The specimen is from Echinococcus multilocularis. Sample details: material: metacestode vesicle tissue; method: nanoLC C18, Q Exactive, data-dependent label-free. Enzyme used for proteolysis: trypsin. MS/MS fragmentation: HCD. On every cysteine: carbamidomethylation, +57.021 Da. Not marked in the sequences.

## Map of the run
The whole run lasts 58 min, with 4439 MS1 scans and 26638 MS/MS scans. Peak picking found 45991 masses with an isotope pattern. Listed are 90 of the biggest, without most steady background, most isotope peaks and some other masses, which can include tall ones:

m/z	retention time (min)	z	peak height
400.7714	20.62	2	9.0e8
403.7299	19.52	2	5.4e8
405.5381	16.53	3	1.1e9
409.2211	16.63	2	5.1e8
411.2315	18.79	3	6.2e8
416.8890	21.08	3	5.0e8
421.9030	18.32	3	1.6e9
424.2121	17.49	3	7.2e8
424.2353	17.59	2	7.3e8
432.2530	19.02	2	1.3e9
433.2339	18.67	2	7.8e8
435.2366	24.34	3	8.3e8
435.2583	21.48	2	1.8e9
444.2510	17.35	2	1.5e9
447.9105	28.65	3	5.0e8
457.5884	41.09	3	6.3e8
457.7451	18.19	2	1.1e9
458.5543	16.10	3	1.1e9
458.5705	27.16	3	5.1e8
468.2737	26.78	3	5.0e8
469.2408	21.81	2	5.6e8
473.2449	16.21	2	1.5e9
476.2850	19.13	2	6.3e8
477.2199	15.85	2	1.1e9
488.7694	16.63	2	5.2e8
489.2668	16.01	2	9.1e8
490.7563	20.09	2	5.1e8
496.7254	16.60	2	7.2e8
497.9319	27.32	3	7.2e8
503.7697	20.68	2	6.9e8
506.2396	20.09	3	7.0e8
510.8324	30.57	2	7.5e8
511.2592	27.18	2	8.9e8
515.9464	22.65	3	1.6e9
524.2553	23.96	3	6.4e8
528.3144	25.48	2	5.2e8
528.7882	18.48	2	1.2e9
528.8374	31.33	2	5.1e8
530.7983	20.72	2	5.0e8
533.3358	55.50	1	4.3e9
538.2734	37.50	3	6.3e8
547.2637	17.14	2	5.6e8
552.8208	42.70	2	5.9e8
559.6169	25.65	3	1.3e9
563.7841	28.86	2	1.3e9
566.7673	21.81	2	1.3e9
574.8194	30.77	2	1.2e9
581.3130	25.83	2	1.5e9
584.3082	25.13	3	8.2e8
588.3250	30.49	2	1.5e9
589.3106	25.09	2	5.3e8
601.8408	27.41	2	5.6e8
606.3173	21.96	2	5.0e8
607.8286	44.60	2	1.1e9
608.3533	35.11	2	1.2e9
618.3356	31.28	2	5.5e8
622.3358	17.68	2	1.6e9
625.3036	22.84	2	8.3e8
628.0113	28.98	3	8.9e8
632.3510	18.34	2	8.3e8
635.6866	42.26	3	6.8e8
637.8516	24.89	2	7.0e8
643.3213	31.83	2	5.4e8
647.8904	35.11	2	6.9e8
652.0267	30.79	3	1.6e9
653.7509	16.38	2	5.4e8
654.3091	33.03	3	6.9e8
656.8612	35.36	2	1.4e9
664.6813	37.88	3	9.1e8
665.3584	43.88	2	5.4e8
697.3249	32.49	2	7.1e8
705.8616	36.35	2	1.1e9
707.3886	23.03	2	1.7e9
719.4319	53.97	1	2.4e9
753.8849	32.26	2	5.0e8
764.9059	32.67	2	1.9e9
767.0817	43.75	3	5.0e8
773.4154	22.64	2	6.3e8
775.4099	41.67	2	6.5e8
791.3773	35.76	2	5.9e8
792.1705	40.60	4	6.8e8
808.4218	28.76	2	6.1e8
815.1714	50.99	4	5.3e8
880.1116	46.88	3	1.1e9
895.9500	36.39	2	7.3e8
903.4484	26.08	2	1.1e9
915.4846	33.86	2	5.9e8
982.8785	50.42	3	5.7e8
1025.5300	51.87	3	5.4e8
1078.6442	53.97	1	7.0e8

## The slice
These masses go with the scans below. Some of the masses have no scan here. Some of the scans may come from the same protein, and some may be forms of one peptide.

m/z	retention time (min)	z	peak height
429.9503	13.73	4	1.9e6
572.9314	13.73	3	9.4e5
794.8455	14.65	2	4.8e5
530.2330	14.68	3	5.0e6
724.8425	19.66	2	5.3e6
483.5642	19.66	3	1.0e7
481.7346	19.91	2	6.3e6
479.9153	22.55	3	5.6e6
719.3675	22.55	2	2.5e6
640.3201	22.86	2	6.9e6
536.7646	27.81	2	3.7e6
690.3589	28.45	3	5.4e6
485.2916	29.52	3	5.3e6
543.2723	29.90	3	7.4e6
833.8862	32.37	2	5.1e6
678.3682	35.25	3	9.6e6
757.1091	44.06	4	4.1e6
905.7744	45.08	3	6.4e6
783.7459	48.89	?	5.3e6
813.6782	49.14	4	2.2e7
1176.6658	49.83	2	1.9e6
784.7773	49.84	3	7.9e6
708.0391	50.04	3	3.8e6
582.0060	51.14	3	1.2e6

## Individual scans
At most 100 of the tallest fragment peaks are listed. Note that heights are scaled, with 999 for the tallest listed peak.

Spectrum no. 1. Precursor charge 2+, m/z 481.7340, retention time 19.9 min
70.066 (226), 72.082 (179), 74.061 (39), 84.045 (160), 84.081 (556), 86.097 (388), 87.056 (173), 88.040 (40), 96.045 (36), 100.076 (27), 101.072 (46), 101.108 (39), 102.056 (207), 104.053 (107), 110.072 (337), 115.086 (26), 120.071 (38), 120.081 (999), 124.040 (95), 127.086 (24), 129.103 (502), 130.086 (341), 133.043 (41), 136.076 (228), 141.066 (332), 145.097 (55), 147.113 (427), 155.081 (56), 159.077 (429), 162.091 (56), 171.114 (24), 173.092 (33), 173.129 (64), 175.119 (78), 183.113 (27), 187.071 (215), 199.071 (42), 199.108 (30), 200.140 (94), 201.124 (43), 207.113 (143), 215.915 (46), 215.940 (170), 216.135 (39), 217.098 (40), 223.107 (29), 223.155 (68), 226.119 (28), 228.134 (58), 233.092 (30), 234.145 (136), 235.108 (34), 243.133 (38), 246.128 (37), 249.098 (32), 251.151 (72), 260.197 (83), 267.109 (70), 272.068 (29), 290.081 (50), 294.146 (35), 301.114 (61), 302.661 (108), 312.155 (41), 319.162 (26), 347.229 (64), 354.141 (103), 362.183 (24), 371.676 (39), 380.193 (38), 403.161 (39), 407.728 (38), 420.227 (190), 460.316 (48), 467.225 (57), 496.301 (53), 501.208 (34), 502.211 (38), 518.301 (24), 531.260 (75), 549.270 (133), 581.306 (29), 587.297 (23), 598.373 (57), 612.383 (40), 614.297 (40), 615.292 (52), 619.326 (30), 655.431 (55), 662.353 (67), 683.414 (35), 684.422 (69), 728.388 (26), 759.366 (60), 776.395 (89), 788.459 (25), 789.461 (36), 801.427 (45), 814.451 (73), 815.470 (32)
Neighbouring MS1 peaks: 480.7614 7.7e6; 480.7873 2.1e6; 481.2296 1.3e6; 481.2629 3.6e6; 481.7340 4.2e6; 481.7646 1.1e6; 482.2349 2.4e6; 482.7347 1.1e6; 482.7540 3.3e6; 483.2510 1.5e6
Ranking: {"GENLECLK": "almost certain"}
Protein: UDP-N-acetylglucosamine diphosphorylase (EmuJ_000774100, A0A068Y6L6)
Fragment matches:
ion	m/z
K-NH3 immonium	84.081
y1-H2O	129.103
a2	159.077
y1	147.113
L/I immonium	86.097
y1-NH3	130.086
b2	187.071
E immonium	102.056
y3	420.227
N immonium	87.056
E-H2O immonium	84.045
y4	549.270
y6	776.395
y2	260.197
y4-H2O	531.260
y5	662.353
b3	301.114
y6-NH3	759.366
C(cam) immonium	133.043
K immonium	101.108
y6-NH3²⁺	380.193
Probable second peptide in the scan: FSEHILSK, 2+, precursor 480.76. Ions: y2 234.145, b2 235.108, y3 347.229, y4 460.316, b4 501.208, b5 614.297

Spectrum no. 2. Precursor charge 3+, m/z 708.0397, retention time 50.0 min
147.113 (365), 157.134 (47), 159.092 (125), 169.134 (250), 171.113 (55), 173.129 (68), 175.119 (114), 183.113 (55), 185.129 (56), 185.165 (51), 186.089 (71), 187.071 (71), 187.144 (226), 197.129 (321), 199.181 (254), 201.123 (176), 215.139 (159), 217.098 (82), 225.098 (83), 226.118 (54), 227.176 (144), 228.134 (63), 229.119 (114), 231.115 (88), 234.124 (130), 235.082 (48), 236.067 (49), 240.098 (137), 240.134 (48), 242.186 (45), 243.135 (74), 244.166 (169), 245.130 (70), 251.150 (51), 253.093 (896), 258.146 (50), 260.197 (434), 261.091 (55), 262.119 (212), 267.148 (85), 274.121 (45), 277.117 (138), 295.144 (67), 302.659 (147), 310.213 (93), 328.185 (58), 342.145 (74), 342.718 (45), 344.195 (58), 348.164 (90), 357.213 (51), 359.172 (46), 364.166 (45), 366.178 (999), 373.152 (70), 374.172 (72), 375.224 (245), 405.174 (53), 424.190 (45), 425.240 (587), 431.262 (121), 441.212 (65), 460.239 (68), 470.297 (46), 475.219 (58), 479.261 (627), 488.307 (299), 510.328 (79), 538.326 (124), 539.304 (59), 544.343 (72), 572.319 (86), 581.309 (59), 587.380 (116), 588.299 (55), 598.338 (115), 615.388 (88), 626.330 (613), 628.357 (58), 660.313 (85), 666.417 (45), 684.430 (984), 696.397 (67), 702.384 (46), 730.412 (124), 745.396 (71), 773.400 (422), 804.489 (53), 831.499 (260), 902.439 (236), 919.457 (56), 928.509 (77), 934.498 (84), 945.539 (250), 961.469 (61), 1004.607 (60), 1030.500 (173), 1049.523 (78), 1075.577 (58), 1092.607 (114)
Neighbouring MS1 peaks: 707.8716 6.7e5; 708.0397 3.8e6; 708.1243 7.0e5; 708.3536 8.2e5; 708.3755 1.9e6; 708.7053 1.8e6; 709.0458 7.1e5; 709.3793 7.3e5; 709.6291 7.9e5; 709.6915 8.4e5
Ranking: {"DHIIFFEQFNFPVLDLK": "almost certain"}
Protein: UDP-N-acetylglucosamine diphosphorylase (EmuJ_000774100, A0A068Y6L6)
Fragment matches:
ion	m/z
b3	366.178
y6	684.430
b2	253.093
b4	479.261
b5	626.330
internal PVLD	425.240
y2	260.197
b6	773.400
y1	147.113
internal PV	197.129
y4	488.307
y7	831.499
internal II-CO	199.181
internal PV-CO	169.134
y8	945.539
y3	375.224
b7	902.439
internal FN	262.119
internal LD-CO	201.123
b8	1030.500
internal II	227.176
internal FE	277.117
internal FN-CO	234.124
internal PVLDL	538.326
y5	587.380
a5	598.338
y9	1092.607
internal LD	229.119
internal PVL	310.213
b3-H2O	348.164
internal FF-CO	267.148
a2	225.098
y8-NH3	928.509
internal FP	245.130
internal FF	295.144
internal VLD	328.185
y9-NH3	1075.577
internal FPV	344.195
y3-H2O	357.213
internal HI	251.150
b4²⁺	240.134
b2-H2O	235.082
internal NFP	359.172
y4-H2O	470.297
internal FFE	424.190
y6-H2O	666.417
y2-H2O	242.186
y6²⁺	342.718

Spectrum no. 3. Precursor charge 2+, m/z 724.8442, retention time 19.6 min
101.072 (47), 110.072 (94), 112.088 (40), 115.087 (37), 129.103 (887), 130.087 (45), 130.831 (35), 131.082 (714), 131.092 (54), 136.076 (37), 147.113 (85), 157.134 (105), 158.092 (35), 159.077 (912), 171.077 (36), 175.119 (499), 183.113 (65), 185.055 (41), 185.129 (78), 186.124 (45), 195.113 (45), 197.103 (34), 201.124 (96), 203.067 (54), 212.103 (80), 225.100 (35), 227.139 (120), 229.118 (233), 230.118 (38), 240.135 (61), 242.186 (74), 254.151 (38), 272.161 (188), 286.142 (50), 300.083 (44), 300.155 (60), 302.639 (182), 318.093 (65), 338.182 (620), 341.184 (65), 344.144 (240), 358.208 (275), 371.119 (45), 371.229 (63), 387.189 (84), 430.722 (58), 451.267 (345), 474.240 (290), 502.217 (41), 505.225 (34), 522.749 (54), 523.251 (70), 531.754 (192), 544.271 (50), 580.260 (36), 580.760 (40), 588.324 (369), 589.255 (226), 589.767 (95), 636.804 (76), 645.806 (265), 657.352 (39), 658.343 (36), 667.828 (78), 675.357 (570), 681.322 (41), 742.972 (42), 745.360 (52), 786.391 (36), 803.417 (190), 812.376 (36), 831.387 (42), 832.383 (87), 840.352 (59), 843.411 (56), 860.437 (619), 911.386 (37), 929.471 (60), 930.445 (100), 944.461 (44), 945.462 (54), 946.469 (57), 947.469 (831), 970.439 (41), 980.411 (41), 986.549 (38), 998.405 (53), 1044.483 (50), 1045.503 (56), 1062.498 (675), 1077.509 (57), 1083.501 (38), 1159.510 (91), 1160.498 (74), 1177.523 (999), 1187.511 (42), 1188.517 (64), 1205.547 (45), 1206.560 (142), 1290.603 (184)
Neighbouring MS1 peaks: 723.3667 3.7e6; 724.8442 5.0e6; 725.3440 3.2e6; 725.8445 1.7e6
Ranking: {"SALDDSGQSHLYR": "almost certain"}
Protein: UDP-N-acetylglucosamine diphosphorylase (EmuJ_000774100, A0A068Y6L6)
Fragment matches:
ion	m/z
y10	1177.523
b2	159.077
y8	947.469
a2	131.082
y9	1062.498
y2	338.182
y7	860.437
y5	675.357
y1	175.119
y4	588.324
y3	451.267
y8²⁺	474.240
y11²⁺	645.806
internal LDD	344.144
internal LD	229.118
y9²⁺	531.754
y6	803.417
b3	272.161
y11	1290.603
internal AL-CO	157.134
y8-NH3	930.445
internal LD-CO	201.124
H immonium	110.072
y10-H2O	1159.510
b4	387.189
internal AL	185.129
y11-H2O²⁺	636.804
y10-NH3	1160.498
y9-H2O²⁺ isotope	523.251
internal DDS	318.093
internal ALD	300.155
y7²⁺	430.722
y7-NH3	843.411
internal DS	203.067
y9-H2O²⁺	522.749
y9-H2O	1044.483
Q immonium	101.072
internal DDS-H2O	300.083
internal DS-H2O	185.055
b5	502.217
y12²⁺	681.322
b10-H2O	980.411
R-NH3 immonium	112.088
y10-H2O²⁺ isotope	580.760
y5-H2O	657.352
b3-H2O	254.151
Y immonium	136.076
y6-NH3	786.391
y10-H2O²⁺	580.260
y1-NH3	158.092
internal SH	225.100
internal SH-CO	197.103
Probable second peptide in the scan: LKEMLSAEGEPNK, 2+, precursor 723.37. Ions: y1 147.113, b2 242.186, y3 358.208, b3 371.229, y5 544.271, y8 831.387

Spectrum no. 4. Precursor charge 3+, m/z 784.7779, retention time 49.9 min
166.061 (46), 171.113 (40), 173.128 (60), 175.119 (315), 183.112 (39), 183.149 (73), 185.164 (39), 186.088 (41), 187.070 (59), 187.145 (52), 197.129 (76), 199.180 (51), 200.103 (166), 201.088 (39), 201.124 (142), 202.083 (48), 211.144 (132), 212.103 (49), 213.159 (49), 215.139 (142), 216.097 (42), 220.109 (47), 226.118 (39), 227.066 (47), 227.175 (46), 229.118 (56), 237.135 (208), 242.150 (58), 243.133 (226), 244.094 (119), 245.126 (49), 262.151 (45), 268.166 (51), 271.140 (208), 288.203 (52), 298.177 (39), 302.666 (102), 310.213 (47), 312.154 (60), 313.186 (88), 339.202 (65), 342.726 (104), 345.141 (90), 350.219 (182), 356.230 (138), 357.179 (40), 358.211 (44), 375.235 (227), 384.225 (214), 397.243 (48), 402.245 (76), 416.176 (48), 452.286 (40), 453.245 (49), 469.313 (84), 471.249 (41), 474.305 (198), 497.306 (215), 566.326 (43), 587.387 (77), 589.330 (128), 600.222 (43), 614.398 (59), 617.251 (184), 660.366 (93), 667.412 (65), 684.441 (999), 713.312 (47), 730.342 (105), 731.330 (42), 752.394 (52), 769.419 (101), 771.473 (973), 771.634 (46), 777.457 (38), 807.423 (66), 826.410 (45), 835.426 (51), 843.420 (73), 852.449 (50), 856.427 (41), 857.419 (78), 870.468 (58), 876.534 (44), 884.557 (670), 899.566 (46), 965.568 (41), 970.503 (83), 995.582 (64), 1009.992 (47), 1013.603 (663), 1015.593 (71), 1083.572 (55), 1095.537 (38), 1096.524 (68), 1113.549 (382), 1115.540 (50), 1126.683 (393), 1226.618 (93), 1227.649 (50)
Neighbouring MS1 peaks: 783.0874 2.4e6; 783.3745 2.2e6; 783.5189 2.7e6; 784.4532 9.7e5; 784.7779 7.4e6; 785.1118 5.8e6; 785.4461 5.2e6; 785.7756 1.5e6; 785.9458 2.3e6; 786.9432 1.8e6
Ranking: {"AAGALLSNATQDIIEISPLVSLR": "almost certain"}
Protein: UDP-N-acetylglucosamine diphosphorylase (EmuJ_000774100, A0A068Y6L6)
Fragment matches:
ion	m/z
y6	684.441
y7	771.473
y8	884.557
y9	1013.603
y10	1126.683
b12	1113.549
y1	175.119
y3	375.235
internal IE	243.133
b6	497.306
b5	384.225
b4	271.140
y4	474.305
b3	200.103
internal IE-CO	215.139
internal LS	201.124
a5	356.230
internal PL	211.144
internal QD	244.094
y6²⁺	342.726
b9	769.419
internal TQD	345.141
internal AGAL	313.186
a6	469.313
y5	587.387
internal PL-CO	183.149
b12-NH3	1096.524
y6-NH3	667.412
y9-H2O	995.582
internal LS-CO	173.128
b10	870.468
internal GAL	242.150
internal DI	229.118
y2	288.203
b9-NH3	752.394
internal LL-CO	199.180
internal LV	213.159
internal SPLV	397.243
internal SN	202.083
internal ATQD	416.176
internal PLV	310.213
internal LL	227.175
y3-NH3	358.211
b7-H2O	566.326
internal QD-CO	216.097
internal NA	186.088
internal QDI	357.179
internal LS-H2O	183.112
internal LV-CO	185.164
internal ISP	298.177
b12-H2O	1095.537
Probable second peptide in the scan: KPLVIVAEDVEGEALTALVLNR, 3+, precursor 783.79. Ions: y3 402.245, y5 614.398, y8 899.566, b9 965.568

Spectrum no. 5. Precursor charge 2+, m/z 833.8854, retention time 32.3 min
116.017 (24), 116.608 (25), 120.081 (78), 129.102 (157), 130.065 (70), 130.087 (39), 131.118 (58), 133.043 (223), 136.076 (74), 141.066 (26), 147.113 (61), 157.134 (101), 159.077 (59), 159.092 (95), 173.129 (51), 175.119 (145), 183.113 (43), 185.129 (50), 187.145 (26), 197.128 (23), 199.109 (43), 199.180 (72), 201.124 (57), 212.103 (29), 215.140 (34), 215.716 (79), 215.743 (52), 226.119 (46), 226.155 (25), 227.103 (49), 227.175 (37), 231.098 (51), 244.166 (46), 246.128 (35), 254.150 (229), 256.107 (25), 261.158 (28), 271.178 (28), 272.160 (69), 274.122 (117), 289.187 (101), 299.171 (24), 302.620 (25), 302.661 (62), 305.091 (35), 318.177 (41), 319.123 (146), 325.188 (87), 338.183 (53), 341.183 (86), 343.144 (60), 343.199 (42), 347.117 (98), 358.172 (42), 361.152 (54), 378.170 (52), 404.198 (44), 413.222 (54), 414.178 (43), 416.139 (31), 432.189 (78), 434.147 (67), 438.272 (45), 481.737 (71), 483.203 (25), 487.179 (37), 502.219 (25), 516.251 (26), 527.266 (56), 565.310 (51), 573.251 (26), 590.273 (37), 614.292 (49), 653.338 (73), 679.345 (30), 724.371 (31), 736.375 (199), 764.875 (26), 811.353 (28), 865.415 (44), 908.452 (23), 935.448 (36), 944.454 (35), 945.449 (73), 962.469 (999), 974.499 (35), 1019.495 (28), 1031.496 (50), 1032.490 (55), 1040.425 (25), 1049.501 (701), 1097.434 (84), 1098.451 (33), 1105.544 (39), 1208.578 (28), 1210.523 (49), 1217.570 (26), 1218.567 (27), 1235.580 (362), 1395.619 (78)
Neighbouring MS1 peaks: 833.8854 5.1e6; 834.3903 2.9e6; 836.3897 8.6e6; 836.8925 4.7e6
Ranking: {"ASLCWSPEGNGGLYR": "almost certain"}
Protein: UDP-N-acetylglucosamine diphosphorylase (EmuJ_000774100, A0A068Y6L6)
Fragment matches:
ion	m/z
y9	962.469
y10	1049.501
y11	1235.580
b3-H2O	254.150
C(cam) immonium	133.043
y7	736.375
internal CW-CO	319.123
y1	175.119
internal LC	274.122
internal CW	347.117
W immonium	159.092
b4	432.189
y12	1395.619
Y immonium	136.076
y9-NH3	945.449
y9²⁺	481.737
b3	272.160
internal CWS	434.147
internal SLC-H2O	343.144
b2	159.077
internal SL	201.124
internal SLC	361.152
y2	338.183
y5	565.310
internal SL-CO	173.129
y10-H2O	1031.496
internal PE	227.103
a3	244.166
a4	404.198
y8	865.415
internal SL-H2O	183.113
internal PE-CO	199.109
b4-H2O	414.178
y9-H2O	944.454
internal LC-CO	246.128
internal CWS-H2O	416.139
y6	679.345
y11-NH3	1218.567
y11-H2O	1217.570
y10-H2O²⁺	516.251
b2-H2O	141.066

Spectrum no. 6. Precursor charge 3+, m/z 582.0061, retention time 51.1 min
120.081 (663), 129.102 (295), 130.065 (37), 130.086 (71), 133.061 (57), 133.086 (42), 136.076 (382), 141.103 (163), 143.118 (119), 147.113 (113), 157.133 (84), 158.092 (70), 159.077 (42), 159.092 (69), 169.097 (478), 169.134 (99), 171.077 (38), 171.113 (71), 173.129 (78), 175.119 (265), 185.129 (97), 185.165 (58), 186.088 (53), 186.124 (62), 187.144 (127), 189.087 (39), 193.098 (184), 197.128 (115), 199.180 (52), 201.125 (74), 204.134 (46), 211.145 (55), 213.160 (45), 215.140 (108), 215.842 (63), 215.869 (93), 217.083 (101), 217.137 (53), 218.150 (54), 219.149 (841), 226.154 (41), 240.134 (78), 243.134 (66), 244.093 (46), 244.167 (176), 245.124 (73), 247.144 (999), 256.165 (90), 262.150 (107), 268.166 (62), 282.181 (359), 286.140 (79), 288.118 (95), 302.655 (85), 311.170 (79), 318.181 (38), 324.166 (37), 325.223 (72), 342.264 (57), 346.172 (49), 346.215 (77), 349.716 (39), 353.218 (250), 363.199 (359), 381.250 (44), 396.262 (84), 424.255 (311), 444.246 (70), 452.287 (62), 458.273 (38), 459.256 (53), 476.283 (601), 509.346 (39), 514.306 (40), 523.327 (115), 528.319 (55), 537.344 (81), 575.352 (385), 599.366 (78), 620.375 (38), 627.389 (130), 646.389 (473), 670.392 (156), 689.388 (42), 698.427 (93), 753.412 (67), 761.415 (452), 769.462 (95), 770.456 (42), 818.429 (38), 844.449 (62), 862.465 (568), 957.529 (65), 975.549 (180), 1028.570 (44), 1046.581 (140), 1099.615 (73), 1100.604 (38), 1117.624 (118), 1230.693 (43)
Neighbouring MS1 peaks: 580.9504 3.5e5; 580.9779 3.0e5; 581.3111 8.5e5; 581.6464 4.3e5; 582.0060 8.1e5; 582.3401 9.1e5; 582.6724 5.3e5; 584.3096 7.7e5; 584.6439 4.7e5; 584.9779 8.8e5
Ranking: {"VFVPALAALTDAVLTSR": "almost certain"}
Protein: Solute carrier family 12 member 9 (EmuJ_000685300, A0A068Y487)
Fragment matches:
ion	m/z
b2	247.144
a2	219.149
F immonium	120.081
y4	476.283
y8	862.465
internal PA	169.097
y6	646.389
y7	761.415
y5	575.352
internal PAL	282.181
y3	363.199
internal PALAA	424.255
y1	175.119
internal PALA	353.218
y9	975.549
internal PA-CO	141.103
y10	1046.581
b6	627.389
internal LT-CO	187.144
internal AV-CO	143.118
y11	1117.624
internal VP	197.128
internal LT	215.140
y2	262.150
internal TD	217.083
internal VP-CO	169.134
internal AL	185.129
b8	769.462
internal TDA	288.118
b7	698.427
internal ALA	256.165
internal AL-CO	157.133
internal PALAAL	537.344
internal DAV	286.140
b3	346.215
y2-NH3	245.124
y11-H2O	1099.615
internal AV	171.113
y1-NH3	158.092
y9-H2O	957.529
y8-H2O	844.449
internal VPA	268.166
internal VL-CO	185.165
y4-NH3	459.256
y3-NH3	346.172
internal VL	213.160
internal VPAL	381.250
y10-H2O	1028.570
b5	514.306
internal TS	189.087
y4-H2O	458.273
internal TS-H2O	171.077
y11-NH3	1100.604

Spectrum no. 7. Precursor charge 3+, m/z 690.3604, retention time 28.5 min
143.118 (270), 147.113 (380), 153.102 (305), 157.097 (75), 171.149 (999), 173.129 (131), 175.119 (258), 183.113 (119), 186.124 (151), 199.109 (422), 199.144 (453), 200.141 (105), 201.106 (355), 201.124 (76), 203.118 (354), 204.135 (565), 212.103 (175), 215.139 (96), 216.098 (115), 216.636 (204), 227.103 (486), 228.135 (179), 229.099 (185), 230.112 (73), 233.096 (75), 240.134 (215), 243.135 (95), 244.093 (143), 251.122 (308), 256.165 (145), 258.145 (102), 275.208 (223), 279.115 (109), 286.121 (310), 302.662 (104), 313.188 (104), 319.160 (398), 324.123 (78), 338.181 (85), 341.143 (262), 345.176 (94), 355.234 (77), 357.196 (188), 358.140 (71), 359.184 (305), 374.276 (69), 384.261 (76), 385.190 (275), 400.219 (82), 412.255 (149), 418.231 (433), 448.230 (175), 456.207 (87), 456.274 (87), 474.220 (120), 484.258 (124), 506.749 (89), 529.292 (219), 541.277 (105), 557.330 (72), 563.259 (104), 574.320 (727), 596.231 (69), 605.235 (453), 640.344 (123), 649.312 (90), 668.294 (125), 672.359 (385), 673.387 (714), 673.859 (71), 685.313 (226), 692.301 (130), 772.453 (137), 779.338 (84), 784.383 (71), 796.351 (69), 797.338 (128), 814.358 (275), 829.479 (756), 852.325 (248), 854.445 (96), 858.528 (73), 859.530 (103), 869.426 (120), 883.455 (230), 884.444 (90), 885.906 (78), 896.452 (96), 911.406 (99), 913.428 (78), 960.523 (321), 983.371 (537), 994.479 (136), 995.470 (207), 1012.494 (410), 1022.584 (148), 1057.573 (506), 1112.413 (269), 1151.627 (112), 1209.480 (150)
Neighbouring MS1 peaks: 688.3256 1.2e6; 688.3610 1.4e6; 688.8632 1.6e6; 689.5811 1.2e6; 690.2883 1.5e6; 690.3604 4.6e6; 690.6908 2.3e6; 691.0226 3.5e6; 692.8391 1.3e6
Ranking: {"VVEKTDPNEPMGVVGVVDGK": "almost certain"}
Protein: UDP-N-acetylglucosamine diphosphorylase (EmuJ_000774100, A0A068Y6L6)
Fragment matches:
ion	m/z
a2	171.149
y9	829.479
y6	574.320
y7	673.387
y2	204.135
y11	1057.573
internal EP	227.103
b2	199.144
y4	418.231
internal EP-CO	199.109
b9	1012.494
y3	319.160
b6	672.359
y1	147.113
y4-NH3²⁺	201.106
y10	960.523
internal PMG	286.121
internal PMGV	385.190
b8	883.455
y11²⁺	529.292
internal EK-H2O	240.134
b9-NH3	995.470
internal PM	229.099
internal PN	212.103
y2-H2O	186.124
internal GVV	256.165
internal NE	244.093
y8	772.453
b9-H2O	994.479
internal PMGVV	484.258
internal EKTD	474.220
internal NE-CO	216.098
internal PMGVVG	541.277
internal GVVG	313.188
internal EK	258.145
internal KTD	345.176
b12²⁺	649.312
b9²⁺	506.749
b4	456.274
y4-H2O	400.219
internal VVGV	355.234
internal GV	157.097
b5	557.330
internal EPM	358.140

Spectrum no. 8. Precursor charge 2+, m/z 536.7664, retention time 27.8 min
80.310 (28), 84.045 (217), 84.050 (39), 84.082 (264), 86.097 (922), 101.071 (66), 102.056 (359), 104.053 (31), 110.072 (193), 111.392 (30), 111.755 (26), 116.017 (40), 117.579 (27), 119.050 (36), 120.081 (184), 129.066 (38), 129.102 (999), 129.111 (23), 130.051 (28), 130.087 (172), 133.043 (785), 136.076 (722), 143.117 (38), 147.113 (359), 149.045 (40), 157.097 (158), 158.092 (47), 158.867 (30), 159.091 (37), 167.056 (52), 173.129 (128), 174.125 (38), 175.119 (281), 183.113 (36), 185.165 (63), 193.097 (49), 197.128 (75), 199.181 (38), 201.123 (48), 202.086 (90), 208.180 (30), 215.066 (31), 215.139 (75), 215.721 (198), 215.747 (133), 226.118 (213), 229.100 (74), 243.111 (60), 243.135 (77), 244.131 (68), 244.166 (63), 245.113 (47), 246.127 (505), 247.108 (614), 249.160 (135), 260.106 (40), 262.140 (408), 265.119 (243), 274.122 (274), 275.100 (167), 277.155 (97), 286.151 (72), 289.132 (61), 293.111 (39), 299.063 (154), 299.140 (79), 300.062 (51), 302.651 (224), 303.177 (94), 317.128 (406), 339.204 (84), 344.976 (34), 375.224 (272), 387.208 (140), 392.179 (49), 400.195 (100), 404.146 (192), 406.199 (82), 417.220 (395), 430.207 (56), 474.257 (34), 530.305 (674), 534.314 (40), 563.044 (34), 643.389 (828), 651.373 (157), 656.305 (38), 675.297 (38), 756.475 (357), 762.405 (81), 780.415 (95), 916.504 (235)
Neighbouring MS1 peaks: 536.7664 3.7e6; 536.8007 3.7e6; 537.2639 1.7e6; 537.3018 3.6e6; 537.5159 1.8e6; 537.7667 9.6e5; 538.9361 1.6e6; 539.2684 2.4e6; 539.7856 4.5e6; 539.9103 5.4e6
Ranking: {"EYELYLDK": "almost certain"}
Protein: UDP-N-acetylglucosamine diphosphorylase (EmuJ_000774100, A0A068Y6L6)
Fragment matches:
ion	m/z
y1-H2O	129.102
L/I immonium	86.097
Y immonium	136.076
y2	262.140
y1	147.113
a1	102.056
y3	375.224
K-NH3 immonium	84.082
a2	265.119
E-H2O immonium	84.045
b3-H2O	404.146
y1-NH3	130.087
b2-H2O	275.100
y5	651.373
y6	780.415
internal YEL	406.199
y6-H2O	762.405
y2-H2O	244.131
internal YLD	392.179
y2-NH3	245.113
b2	293.111
Probable second peptide in the scan: GVCLLINQR, 2+, precursor 536.80. Ions: b2 157.097, y1 175.119, y2 303.177, b3 317.128, y3 417.220, y4 530.305, y5 643.389, y6 756.475, y7 916.504

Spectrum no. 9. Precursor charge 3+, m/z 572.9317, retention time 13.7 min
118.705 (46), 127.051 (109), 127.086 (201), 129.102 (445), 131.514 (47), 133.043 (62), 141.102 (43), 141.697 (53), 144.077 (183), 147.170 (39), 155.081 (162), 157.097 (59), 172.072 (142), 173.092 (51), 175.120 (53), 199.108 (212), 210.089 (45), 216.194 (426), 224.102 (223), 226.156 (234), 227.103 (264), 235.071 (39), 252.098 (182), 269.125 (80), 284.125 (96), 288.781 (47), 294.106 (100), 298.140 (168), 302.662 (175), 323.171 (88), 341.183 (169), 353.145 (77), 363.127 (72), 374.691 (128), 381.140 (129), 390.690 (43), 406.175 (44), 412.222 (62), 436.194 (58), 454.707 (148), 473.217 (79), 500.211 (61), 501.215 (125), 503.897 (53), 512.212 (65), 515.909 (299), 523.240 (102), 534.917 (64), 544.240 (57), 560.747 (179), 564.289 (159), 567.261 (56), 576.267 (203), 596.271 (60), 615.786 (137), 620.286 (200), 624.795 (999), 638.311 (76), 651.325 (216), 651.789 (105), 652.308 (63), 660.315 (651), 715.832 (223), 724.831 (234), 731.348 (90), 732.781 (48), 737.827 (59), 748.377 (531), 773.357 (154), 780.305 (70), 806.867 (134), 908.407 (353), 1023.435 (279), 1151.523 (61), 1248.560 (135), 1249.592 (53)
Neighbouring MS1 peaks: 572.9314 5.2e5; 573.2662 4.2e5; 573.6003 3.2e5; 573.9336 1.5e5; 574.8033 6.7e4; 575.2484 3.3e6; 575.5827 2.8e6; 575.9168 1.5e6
Ranking: {"NGPEAPKDCPSTCRK": "almost certain"}
Protein: UDP-N-acetylglucosamine diphosphorylase (EmuJ_000774100, A0A068Y6L6)
Fragment matches:
ion	m/z
y10²⁺	624.795
y11²⁺	660.315
y6	748.377
y1-H2O	129.102
y7	908.407
y13³⁺	515.909
y8	1023.435
internal PE	227.103
internal PK	226.156
y12²⁺	724.831
y12-H2O²⁺	715.832
y5	651.325
internal PE-CO	199.108
y9²⁺	576.267
internal GP-CO	127.086
a2	144.077
b3-NH3	252.098
internal PKD	341.183
internal PEA	298.140
internal GP	155.081
y4	564.289
y13²⁺	773.357
y7²⁺	454.707
b2	172.072
y10-H2O²⁺	615.786
y10	1248.560
b4-NH3	381.140
y6²⁺	374.691
internal PKDC	501.215
y11-NH3²⁺	651.789
internal GPE	284.125
y6-NH3	731.348
b3	269.125
internal PEAPKD	638.311
y8²⁺	512.212
y14³⁺	534.917
C(cam) immonium	133.043
y9	1151.523
p-NH3³⁺	567.261

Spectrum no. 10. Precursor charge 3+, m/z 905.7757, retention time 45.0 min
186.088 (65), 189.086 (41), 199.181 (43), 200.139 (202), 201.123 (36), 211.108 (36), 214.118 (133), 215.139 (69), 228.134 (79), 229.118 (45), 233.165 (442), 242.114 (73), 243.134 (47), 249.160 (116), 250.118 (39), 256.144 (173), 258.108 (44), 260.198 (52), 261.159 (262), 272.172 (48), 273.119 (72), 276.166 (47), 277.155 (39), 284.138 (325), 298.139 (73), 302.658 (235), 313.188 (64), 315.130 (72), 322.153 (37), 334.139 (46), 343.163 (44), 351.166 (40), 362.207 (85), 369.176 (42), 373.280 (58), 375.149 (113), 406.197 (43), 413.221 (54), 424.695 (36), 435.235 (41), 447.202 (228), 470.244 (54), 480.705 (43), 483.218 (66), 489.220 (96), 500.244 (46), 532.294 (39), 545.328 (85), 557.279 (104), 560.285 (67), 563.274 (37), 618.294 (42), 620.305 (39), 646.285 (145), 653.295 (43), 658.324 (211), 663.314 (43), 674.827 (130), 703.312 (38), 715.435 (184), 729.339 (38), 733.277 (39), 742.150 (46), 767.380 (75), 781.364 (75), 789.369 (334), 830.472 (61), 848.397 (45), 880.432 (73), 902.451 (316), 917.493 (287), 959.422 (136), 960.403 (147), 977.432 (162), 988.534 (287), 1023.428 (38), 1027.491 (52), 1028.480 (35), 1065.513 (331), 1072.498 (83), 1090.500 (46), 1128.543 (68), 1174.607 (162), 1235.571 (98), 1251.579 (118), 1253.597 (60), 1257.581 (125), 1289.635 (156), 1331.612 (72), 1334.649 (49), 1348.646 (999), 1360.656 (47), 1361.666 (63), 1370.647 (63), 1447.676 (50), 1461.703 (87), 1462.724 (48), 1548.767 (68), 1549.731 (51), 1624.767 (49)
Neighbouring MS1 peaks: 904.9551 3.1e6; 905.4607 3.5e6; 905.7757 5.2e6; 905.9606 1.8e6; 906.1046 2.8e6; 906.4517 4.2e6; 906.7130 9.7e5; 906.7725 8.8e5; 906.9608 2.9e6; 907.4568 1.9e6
Ranking: {"QVSANYGQEIYIPWYIMTSGHTR picked at isotope +1": "almost certain"}
Protein: UDP-N-acetylglucosamine diphosphorylase (EmuJ_000774100, A0A068Y6L6)
Fragment matches:
ion	m/z
y11	1348.646
y7	789.369
y9	1065.513
internal PW	284.138
y8	902.451
internal PWY	447.202
y6	658.324
a2	200.139
internal PW-CO	256.144
b9	977.432
b9-NH3	960.403
b6-NH3	646.285
b9-H2O	959.422
y11²⁺	674.827
y10	1251.579
internal IY-CO	249.160
y5	557.279
b11-H2O	1235.571
y12	1461.703
b10-H2O	1072.498
b2	228.134
b3-NH3	298.139
y11-NH3	1331.612
internal GQE	315.130
internal SAN	273.119
internal EI-CO	215.139
internal YIPW	560.285
b5-NH3	483.218
internal AN	186.088
b11	1253.597
y3	413.221
y4	470.244
y13	1624.767
internal EI	243.134
y2	276.166
b5	500.244
b10	1090.500
b8	848.397
internal QE	258.108
b6	663.314
internal EIY	406.197
b4-NH3	369.176
internal TS	189.086
internal IY	277.155
b7-NH3	703.312
b2-NH3	211.108

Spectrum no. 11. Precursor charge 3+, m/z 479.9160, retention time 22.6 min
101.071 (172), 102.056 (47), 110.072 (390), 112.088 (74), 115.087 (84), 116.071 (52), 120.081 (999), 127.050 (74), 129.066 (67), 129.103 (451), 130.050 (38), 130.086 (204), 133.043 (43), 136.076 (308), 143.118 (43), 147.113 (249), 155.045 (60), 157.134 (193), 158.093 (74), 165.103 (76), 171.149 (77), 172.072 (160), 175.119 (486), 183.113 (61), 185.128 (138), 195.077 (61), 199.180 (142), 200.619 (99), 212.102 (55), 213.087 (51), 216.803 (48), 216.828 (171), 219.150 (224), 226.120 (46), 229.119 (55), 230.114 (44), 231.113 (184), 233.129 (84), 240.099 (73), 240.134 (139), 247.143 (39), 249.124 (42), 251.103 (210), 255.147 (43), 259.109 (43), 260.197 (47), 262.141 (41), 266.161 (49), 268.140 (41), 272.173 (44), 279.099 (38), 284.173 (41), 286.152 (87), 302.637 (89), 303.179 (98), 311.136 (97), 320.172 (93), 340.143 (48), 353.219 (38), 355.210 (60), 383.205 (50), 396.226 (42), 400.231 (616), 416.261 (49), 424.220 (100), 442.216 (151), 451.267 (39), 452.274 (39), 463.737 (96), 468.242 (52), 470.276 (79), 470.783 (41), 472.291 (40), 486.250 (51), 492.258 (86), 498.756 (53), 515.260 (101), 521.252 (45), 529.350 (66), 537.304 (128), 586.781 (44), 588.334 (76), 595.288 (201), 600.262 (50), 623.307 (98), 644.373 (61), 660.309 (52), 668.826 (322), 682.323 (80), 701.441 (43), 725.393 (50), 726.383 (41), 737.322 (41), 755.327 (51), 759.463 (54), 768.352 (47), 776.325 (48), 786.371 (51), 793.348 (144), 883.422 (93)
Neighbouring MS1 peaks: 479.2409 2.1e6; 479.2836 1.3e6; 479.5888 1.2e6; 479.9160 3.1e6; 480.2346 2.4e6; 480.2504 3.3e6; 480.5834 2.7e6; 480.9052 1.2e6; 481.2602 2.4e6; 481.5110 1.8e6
Ranking: {"QEALLPYHMAHK": "almost certain"}
Protein: UDP-N-acetylglucosamine diphosphorylase (EmuJ_000774100, A0A068Y6L6)
Fragment matches:
ion	m/z
y1-H2O	129.103
H immonium	110.072
Y immonium	136.076
y1	147.113
y1-NH3	130.086
a1	101.071
y7²⁺	442.216
b5-H2O	537.304
b4-H2O	424.220
y5	623.307
b3-H2O	311.136
y7	883.422
b2-H2O	240.099
y3	355.210
y8²⁺	498.756
y4-H2O	468.242
y4	486.250
y6	786.371
internal PYHMA	600.262
y2-H2O	266.161
internal HMA	340.143
E immonium	102.056
a2	230.114
internal PYHMAH	737.322
y2	284.173

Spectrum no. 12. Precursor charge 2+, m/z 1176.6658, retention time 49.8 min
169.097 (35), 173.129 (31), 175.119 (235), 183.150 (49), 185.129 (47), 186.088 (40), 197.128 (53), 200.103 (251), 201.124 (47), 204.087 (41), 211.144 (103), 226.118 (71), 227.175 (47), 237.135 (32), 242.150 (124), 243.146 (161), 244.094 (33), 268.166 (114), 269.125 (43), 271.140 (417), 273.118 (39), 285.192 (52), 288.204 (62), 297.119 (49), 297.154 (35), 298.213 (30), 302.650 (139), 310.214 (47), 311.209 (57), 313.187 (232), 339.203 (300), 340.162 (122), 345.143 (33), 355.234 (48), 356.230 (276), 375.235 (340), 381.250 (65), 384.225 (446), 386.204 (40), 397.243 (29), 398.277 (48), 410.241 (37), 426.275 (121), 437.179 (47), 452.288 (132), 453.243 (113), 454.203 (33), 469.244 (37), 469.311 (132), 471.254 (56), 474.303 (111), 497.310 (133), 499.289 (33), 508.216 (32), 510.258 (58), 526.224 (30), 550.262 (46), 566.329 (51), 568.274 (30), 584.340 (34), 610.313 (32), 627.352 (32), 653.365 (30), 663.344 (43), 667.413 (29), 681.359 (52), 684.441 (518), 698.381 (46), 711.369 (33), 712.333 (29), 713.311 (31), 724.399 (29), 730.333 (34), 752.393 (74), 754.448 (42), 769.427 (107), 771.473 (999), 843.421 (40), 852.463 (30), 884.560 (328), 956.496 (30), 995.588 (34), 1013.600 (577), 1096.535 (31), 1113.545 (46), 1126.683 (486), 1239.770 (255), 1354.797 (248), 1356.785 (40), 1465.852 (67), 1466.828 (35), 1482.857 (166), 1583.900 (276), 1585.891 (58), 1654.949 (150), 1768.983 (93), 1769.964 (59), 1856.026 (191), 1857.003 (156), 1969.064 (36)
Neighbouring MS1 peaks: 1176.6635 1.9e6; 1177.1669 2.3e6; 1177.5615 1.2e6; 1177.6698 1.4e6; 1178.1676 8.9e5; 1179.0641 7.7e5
Same neutral mass as scan 4, at another charge and at about the same time. Recurring here: that scan's y2, y3, y4, y6, y7, y8, y9 and y10.
Ranking: {"AAGALLSNATQDIIEISPLVSLR": "almost certain"}
Protein: UDP-N-acetylglucosamine diphosphorylase (EmuJ_000774100, A0A068Y6L6)
Fragment matches:
ion	m/z
y7	771.473
y9	1013.600
y6	684.441
y10	1126.683
b5	384.225
b4	271.140
y3	375.235
y8	884.560
a5	356.230
y14	1583.900
y11	1239.770
b3	200.103
y12	1354.797
y1	175.119
internal AGAL	313.187
y17	1856.026
y13	1482.857
a4	243.146
y15	1654.949
b6	497.310
a6	469.311
internal GAL	242.150
y4	474.303
b9	769.427
internal PL	211.144
y16	1768.983
b9-NH3	752.393
y2	288.204
b8-NH3	681.359
b7-H2O	566.329
internal PL-CO	183.150
internal GALL	355.234
internal AL	185.129
internal LL	227.175
internal LS	201.124
internal PLV	310.214
b12	1113.545
b8	698.381
y7-NH3	754.448
internal LSNA	386.204
internal NA	186.088
internal SNA	273.118
y9-H2O	995.588
b7	584.340
internal TQD	345.143
internal QD	244.094
b12-NH3	1096.535
internal LS-CO	173.129
b10-H2O	852.463
internal ALL	298.213
y6-NH3	667.413
internal SPLV	397.243

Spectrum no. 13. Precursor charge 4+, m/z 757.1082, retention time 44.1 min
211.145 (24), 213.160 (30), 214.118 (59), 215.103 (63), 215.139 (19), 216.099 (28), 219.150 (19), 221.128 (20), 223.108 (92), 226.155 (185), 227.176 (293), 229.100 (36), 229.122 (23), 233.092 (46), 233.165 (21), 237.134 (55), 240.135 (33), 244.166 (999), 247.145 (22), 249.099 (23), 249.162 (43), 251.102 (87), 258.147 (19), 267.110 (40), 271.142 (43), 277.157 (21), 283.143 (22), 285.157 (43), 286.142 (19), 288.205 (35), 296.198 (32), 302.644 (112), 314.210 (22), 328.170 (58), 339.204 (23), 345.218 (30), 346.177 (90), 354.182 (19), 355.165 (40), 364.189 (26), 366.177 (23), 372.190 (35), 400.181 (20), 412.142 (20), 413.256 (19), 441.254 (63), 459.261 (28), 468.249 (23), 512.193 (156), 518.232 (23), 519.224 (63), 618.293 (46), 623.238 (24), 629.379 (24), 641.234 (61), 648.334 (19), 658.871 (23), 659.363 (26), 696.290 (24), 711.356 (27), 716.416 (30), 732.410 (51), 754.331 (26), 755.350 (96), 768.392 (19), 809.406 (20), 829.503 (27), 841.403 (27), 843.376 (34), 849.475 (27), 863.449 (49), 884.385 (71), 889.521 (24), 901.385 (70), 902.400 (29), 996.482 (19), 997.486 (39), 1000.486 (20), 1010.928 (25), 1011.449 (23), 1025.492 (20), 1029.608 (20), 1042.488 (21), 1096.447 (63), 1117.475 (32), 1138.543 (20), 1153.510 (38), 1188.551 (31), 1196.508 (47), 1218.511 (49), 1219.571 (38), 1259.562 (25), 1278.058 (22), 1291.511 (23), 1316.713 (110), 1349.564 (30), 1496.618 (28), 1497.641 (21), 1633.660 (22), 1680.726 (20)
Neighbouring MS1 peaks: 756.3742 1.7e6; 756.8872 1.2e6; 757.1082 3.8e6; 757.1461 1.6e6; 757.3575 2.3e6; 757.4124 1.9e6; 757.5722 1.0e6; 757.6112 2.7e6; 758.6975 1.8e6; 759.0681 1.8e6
Ranking: {"LLYSLGNICNHFMTTDFLEHVCDPK picked at isotope +1": "more likely than not"}
Protein: UDP-N-acetylglucosamine diphosphorylase (EmuJ_000774100, A0A068Y6L6), if the peptide is right
Fragment matches:
ion	m/z
y2	244.166
b2	227.176
y2-H2O	226.155
internal HVCD	512.193
y6	755.350
internal LYS-H2O	346.177
y4	519.224
y5	618.293
internal LGN	285.157
y8	997.486
internal SLGN	372.190
internal SLG-H2O	240.135
b4-H2O	459.261
internal LYS	364.189
y10	1259.562
internal EHV	366.177
internal CNH	412.142
internal SLG	258.147

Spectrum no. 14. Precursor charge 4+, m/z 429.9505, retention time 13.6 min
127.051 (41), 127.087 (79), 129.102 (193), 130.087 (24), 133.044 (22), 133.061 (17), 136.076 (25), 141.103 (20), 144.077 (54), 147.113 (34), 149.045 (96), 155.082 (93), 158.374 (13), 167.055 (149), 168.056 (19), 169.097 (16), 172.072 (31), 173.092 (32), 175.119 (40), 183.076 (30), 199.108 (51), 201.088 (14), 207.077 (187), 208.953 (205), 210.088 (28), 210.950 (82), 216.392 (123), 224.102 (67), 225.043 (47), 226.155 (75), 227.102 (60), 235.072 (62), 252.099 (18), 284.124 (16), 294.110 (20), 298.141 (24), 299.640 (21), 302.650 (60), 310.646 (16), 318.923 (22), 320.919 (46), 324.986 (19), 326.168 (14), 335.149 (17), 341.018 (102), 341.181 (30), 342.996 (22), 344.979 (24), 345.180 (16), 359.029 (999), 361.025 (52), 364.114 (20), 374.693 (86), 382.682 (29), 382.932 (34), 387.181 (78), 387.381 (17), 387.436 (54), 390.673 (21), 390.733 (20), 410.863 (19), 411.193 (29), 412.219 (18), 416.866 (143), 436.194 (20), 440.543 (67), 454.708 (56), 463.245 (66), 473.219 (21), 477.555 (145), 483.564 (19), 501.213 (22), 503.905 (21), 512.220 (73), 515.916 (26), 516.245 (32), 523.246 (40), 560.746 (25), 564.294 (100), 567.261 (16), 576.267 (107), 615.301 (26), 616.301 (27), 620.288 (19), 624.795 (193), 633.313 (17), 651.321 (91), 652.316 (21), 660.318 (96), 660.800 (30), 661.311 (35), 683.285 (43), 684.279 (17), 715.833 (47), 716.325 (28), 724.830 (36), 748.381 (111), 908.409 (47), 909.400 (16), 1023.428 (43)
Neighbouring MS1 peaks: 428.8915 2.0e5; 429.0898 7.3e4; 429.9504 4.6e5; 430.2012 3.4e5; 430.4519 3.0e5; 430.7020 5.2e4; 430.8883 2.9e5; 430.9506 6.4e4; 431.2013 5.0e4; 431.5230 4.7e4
The same neutral mass as scan 9, at another charge and at about the same time. The peaks in common include scan 9's y7²⁺, y8, y8²⁺, y9²⁺, y10²⁺, y11²⁺, y12²⁺ and y13³⁺.
Ranking: {"NGPEAPKDCPSTCRK": "almost certain"}
Protein: UDP-N-acetylglucosamine diphosphorylase (EmuJ_000774100, A0A068Y6L6)
Fragment matches:
ion	m/z
y1-H2O	129.102
y10²⁺	624.795
y10³⁺	416.866
y6	748.381
y9²⁺	576.267
y4	564.294
y11²⁺	660.318
y5	651.321
y6²⁺	374.693
y13⁴⁺	387.181
y8²⁺	512.220
y11³⁺	440.543
y3	463.245
y7²⁺	454.708
y13⁴⁺ isotope	387.436
a2	144.077
y7	908.409
y12-H2O²⁺	715.833
y8	1023.428
y12²⁺	724.830
y1	147.113
b2	172.072
internal PKD	341.181
y12-NH3²⁺	716.325
y13³⁺	515.916
internal PEA	298.141
y1-NH3	130.087
internal PKDC	501.213
C(cam) immonium	133.044
y12³⁺	483.564
b3-NH3	252.099
internal APKD	412.219
y5-H2O	633.313
y9-H2O²⁺	567.261
internal GPE	284.124
y5²⁺	326.168

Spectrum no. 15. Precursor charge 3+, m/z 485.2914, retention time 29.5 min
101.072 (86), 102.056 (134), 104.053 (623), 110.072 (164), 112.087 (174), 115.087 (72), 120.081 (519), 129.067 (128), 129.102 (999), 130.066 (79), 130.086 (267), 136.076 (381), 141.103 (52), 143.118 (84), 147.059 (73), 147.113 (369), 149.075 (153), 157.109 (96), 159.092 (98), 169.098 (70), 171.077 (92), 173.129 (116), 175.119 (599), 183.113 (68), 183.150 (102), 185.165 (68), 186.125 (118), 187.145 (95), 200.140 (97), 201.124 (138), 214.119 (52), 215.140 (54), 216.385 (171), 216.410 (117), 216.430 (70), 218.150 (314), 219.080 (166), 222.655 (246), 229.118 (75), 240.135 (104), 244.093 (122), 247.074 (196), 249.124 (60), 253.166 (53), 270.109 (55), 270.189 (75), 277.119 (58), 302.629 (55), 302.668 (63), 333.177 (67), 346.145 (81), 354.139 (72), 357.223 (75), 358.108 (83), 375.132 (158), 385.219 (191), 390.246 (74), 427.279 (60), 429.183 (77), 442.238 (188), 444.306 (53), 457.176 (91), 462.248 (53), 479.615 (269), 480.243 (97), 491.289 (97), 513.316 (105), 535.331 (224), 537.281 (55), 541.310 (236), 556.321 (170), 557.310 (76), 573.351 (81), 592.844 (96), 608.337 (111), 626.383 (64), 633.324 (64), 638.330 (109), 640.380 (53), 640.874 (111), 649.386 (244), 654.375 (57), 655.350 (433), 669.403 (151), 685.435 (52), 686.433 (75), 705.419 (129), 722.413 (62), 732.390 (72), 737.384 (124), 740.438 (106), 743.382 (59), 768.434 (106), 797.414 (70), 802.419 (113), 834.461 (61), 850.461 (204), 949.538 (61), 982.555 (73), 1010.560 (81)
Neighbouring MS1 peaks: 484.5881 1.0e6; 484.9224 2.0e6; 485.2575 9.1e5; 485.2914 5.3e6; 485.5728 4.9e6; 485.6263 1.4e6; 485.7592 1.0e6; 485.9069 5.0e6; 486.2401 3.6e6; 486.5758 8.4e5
Ranking: {"RIDGVNILELRR": "almost certain"}
Protein: UDP-N-acetylglucosamine diphosphorylase (EmuJ_000774100, A0A068Y6L6)
Fragment matches:
ion	m/z
y1	175.119
b6	655.350
p-NH3³⁺	479.615
y3²⁺	222.655
y11²⁺	649.386
b5	541.310
y9²⁺	535.331
b3	385.219
b4	442.238
R-NH3 immonium	112.087
y4-NH3	556.321
y5-NH3	669.403
E immonium	102.056
y11-NH3²⁺	640.874
b6-NH3	638.330
b7	768.434
a7	740.438
a5	513.316
y10²⁺	592.844
y1-H2O	157.109
b9	1010.560
y4	573.351
y5	686.433
a3	357.223
b2	270.189
y3-NH3	427.279
y3	444.306
b11²⁺	640.380
b2-NH3	253.166
Probable second peptide in the scan: MQDMVLEKFDAK, 3+, precursor 485.57. Ions: y1 147.113, y2 218.150, y3 333.177, b3 375.132, y4 480.243, y5 608.337, y6 737.384, y8 949.538

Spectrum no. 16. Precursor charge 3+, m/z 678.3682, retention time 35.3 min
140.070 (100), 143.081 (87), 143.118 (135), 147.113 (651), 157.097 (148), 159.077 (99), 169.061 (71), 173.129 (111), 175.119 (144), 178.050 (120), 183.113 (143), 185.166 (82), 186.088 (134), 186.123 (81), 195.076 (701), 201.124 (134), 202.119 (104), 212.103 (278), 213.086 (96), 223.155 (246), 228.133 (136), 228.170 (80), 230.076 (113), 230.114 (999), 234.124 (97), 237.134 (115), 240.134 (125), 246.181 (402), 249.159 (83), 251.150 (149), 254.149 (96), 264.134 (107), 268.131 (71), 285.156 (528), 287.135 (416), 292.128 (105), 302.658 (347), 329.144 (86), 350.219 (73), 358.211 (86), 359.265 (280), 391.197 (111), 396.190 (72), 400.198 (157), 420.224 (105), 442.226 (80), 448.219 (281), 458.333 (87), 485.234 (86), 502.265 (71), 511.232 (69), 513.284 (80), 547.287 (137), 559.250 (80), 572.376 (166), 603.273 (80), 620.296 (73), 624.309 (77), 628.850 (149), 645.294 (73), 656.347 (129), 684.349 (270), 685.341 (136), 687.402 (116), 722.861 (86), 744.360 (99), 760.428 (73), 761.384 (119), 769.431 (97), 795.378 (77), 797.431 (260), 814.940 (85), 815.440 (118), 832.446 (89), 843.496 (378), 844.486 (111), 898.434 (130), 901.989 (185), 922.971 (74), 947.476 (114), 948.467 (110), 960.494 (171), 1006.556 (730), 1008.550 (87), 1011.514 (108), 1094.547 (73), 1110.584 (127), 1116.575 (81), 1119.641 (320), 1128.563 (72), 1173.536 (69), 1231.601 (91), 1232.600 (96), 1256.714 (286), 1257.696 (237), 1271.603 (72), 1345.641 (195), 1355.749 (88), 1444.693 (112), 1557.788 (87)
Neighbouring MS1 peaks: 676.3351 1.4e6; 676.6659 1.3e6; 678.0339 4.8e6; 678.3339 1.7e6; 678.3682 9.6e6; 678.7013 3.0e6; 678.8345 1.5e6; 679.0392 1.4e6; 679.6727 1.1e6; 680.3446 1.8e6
Ranking: {"TQGVQYVHIYGVDNVLVK picked at isotope +1": "almost certain"}
Protein: UDP-N-acetylglucosamine diphosphorylase (EmuJ_000774100, A0A068Y6L6)
Fragment matches:
ion	m/z
b2	230.114
y9	1006.556
y1	147.113
internal QGV	285.156
b3	287.135
y2	246.181
y8	843.496
y10	1119.641
b8-H2O²⁺	448.219
y3	359.265
b2-H2O	212.103
y16²⁺	901.989
y5	572.376
internal YVH	400.198
y11²⁺	628.850
y14-NH3²⁺	815.440
y6	687.402
internal VQY	391.197
a2	202.119
b2-NH3	213.086
y4	458.333
internal VDN	329.144
y14-H2O²⁺	814.940
internal YVHI	513.284
y2-H2O	228.170
internal DNVL	442.226
internal VHI	350.219

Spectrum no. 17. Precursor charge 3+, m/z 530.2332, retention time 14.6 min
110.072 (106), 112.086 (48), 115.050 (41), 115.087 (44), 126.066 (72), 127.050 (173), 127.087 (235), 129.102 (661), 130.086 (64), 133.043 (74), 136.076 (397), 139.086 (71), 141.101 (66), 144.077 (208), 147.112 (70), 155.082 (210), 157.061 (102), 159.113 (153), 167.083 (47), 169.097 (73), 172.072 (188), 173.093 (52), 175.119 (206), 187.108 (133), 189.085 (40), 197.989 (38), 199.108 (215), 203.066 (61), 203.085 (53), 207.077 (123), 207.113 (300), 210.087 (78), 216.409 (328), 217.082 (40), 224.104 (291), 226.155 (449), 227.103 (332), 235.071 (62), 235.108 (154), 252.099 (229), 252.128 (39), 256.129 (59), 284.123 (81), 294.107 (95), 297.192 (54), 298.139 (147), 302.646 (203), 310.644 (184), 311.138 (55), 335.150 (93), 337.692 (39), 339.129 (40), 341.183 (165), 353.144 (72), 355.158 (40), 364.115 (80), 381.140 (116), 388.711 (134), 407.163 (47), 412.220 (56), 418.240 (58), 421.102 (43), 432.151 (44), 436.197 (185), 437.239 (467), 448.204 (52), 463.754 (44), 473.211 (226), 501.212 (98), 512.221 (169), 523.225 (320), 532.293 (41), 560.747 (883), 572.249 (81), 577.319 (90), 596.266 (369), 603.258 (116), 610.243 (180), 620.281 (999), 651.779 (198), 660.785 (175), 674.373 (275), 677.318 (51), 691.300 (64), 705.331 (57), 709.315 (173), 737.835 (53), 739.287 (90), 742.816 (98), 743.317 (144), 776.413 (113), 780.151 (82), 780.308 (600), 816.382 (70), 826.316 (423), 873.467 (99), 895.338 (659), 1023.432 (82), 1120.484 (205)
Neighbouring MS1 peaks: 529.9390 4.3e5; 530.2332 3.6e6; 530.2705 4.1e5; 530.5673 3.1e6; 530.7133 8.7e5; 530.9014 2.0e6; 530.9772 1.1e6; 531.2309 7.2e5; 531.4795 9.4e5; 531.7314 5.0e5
Compared with scan 14, the neutral mass is about 128.10 Da lighter. Shared peaks include that scan's b2. Shifted by that mass, divided by the ion's charge: scan 14's y3 to 335.150 (y2 here), y4 to 436.197 (y3 here), y5 to 523.225 (y4 here), y6 to 620.281 (y5 here), y6²⁺ to 310.644 (y5²⁺ here).
Ranking: {"NGPEAPKDCPSTCR": "almost certain"}
Protein: UDP-N-acetylglucosamine diphosphorylase (EmuJ_000774100, A0A068Y6L6)
Fragment matches:
ion	m/z
y5	620.281
y9²⁺	560.747
y7	895.338
y6	780.308
internal PK	226.155
y10²⁺	596.266
internal PE	227.103
y4	523.225
internal GP-CO	127.087
b3-NH3	252.099
y12³⁺	473.211
internal PE-CO	199.108
internal GP	155.082
a2	144.077
y1	175.119
y9	1120.484
y11-H2O²⁺	651.779
b2	172.072
y3	436.197
y5²⁺	310.644
y11²⁺	660.785
y12²⁺	709.315
y8²⁺	512.221
internal PKD	341.183
internal PEA	298.139
y5-NH3	603.258
b4-NH3	381.140
internal PKDC	501.212
y2	335.150
y8	1023.432
internal GPE	284.123
y3-NH3²⁺	210.087
C(cam) immonium	133.043
internal AP	169.097
internal AP-CO	141.101
internal APKD	412.220
internal APK	297.192
b7-NH3	677.318
R-NH3 immonium	112.086
internal ST	189.085

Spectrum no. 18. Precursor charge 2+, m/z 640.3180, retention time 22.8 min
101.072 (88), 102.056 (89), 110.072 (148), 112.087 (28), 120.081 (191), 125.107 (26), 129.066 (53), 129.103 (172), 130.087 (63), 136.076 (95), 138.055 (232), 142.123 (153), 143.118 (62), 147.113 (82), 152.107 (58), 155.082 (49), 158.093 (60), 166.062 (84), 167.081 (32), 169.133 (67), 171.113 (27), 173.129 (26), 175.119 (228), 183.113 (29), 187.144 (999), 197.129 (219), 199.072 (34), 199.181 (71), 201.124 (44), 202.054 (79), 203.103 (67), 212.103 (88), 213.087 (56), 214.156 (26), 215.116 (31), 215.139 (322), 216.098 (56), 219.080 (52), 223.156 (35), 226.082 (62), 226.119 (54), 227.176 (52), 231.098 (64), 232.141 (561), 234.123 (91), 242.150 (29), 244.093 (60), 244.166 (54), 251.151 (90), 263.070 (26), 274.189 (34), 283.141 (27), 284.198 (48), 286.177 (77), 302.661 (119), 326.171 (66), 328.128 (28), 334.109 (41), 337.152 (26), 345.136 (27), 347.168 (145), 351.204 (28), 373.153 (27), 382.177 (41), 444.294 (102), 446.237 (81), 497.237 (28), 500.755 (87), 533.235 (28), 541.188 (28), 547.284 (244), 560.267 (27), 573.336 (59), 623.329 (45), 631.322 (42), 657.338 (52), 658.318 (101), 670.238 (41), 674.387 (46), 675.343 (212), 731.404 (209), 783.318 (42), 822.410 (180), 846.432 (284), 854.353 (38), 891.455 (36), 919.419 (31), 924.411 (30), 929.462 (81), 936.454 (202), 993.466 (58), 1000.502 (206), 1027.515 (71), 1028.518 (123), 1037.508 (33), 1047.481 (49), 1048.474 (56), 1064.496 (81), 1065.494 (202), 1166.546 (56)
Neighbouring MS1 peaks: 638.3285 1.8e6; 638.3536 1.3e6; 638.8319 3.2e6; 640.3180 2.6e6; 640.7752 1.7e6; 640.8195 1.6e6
Ranking: {"LTENFQTVDGR": "almost certain"}
Protein: UDP-N-acetylglucosamine diphosphorylase (EmuJ_000774100, A0A068Y6L6)
Fragment matches:
ion	m/z
a2	187.144
y2	232.141
b2	215.139
y5	547.284
y1	175.119
b2-H2O	197.129
y6	675.343
y8	936.454
y9	1065.494
F immonium	120.081
y7	822.410
y3	347.168
y6-NH3	658.318
E immonium	102.056
Q immonium	101.072
y4	446.237
internal TE-CO	203.103
b3-H2O	326.171
internal TE	231.098
internal EN-H2O	226.082
y1-NH3	158.093
internal EN	244.093
internal TE-H2O	213.087
internal EN-CO	216.098
y10	1166.546
y6-H2O	657.338
y9-H2O	1047.481
internal TV	201.124
y8-NH3	919.419
y2-NH3	215.116
internal TV-H2O	183.113
R-NH3 immonium	112.087
internal TV-CO	173.129

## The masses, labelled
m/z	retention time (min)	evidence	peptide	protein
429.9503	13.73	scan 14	NGPEAPKDCPSTCRK	UDP-N-acetylglucosamine diphosphorylase (A0A068Y6L6)
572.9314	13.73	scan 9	NGPEAPKDCPSTCRK	UDP-N-acetylglucosamine diphosphorylase (A0A068Y6L6)
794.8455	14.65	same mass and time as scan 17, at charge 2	NGPEAPKDCPSTCR	UDP-N-acetylglucosamine diphosphorylase (A0A068Y6L6)
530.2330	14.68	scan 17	NGPEAPKDCPSTCR	UDP-N-acetylglucosamine diphosphorylase (A0A068Y6L6)
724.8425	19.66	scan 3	SALDDSGQSHLYR	UDP-N-acetylglucosamine diphosphorylase (A0A068Y6L6)
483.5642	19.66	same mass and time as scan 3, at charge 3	SALDDSGQSHLYR	UDP-N-acetylglucosamine diphosphorylase (A0A068Y6L6)
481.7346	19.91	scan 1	GENLECLK	UDP-N-acetylglucosamine diphosphorylase (A0A068Y6L6)
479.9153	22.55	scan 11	QEALLPYHMAHK	UDP-N-acetylglucosamine diphosphorylase (A0A068Y6L6)
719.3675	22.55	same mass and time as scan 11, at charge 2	QEALLPYHMAHK	UDP-N-acetylglucosamine diphosphorylase (A0A068Y6L6)
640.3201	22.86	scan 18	LTENFQTVDGR	UDP-N-acetylglucosamine diphosphorylase (A0A068Y6L6)
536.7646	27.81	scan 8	EYELYLDK	UDP-N-acetylglucosamine diphosphorylase (A0A068Y6L6)
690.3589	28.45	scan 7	VVEKTDPNEPMGVVGVVDGK	UDP-N-acetylglucosamine diphosphorylase (A0A068Y6L6)
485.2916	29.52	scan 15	RIDGVNILELRR	UDP-N-acetylglucosamine diphosphorylase (A0A068Y6L6)
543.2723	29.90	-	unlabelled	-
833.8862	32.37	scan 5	ASLCWSPEGNGGLYR	UDP-N-acetylglucosamine diphosphorylase (A0A068Y6L6)
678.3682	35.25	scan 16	TQGVQYVHIYGVDNVLVK picked at isotope +1	UDP-N-acetylglucosamine diphosphorylase (A0A068Y6L6)
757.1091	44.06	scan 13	LLYSLGNICNHFMTTDFLEHVCDPK picked at isotope +1 (uncertain)	UDP-N-acetylglucosamine diphosphorylase (A0A068Y6L6), if the peptide is right
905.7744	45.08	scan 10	QVSANYGQEIYIPWYIMTSGHTR picked at isotope +1	UDP-N-acetylglucosamine diphosphorylase (A0A068Y6L6)
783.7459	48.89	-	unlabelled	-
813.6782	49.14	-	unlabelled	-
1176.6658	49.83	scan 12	AAGALLSNATQDIIEISPLVSLR	UDP-N-acetylglucosamine diphosphorylase (A0A068Y6L6)
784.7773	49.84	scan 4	AAGALLSNATQDIIEISPLVSLR	UDP-N-acetylglucosamine diphosphorylase (A0A068Y6L6)
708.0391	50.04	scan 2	DHIIFFEQFNFPVLDLK	UDP-N-acetylglucosamine diphosphorylase (A0A068Y6L6)
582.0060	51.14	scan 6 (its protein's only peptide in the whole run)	VFVPALAALTDAVLTSR	Solute carrier family 12 member 9 (A0A068Y487) (rests on one peptide)

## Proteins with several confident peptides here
- Scans 1, 2, 3, 4, 5, 7, 8, 9, 10, 11, 12, 14, 15, 16, 17 and 18: 14 peptides of UDP-N-acetylglucosamine diphosphorylase (EmuJ_000774100, A0A068Y6L6). These scans cover residues 10-22, 53-63, 85-92, 148-170, 188-204, 213-227, 240-257, 278-297, 365-376, 429-443, 455-485 and 488-499 of its 553 residues. Scan 13 may belong here too.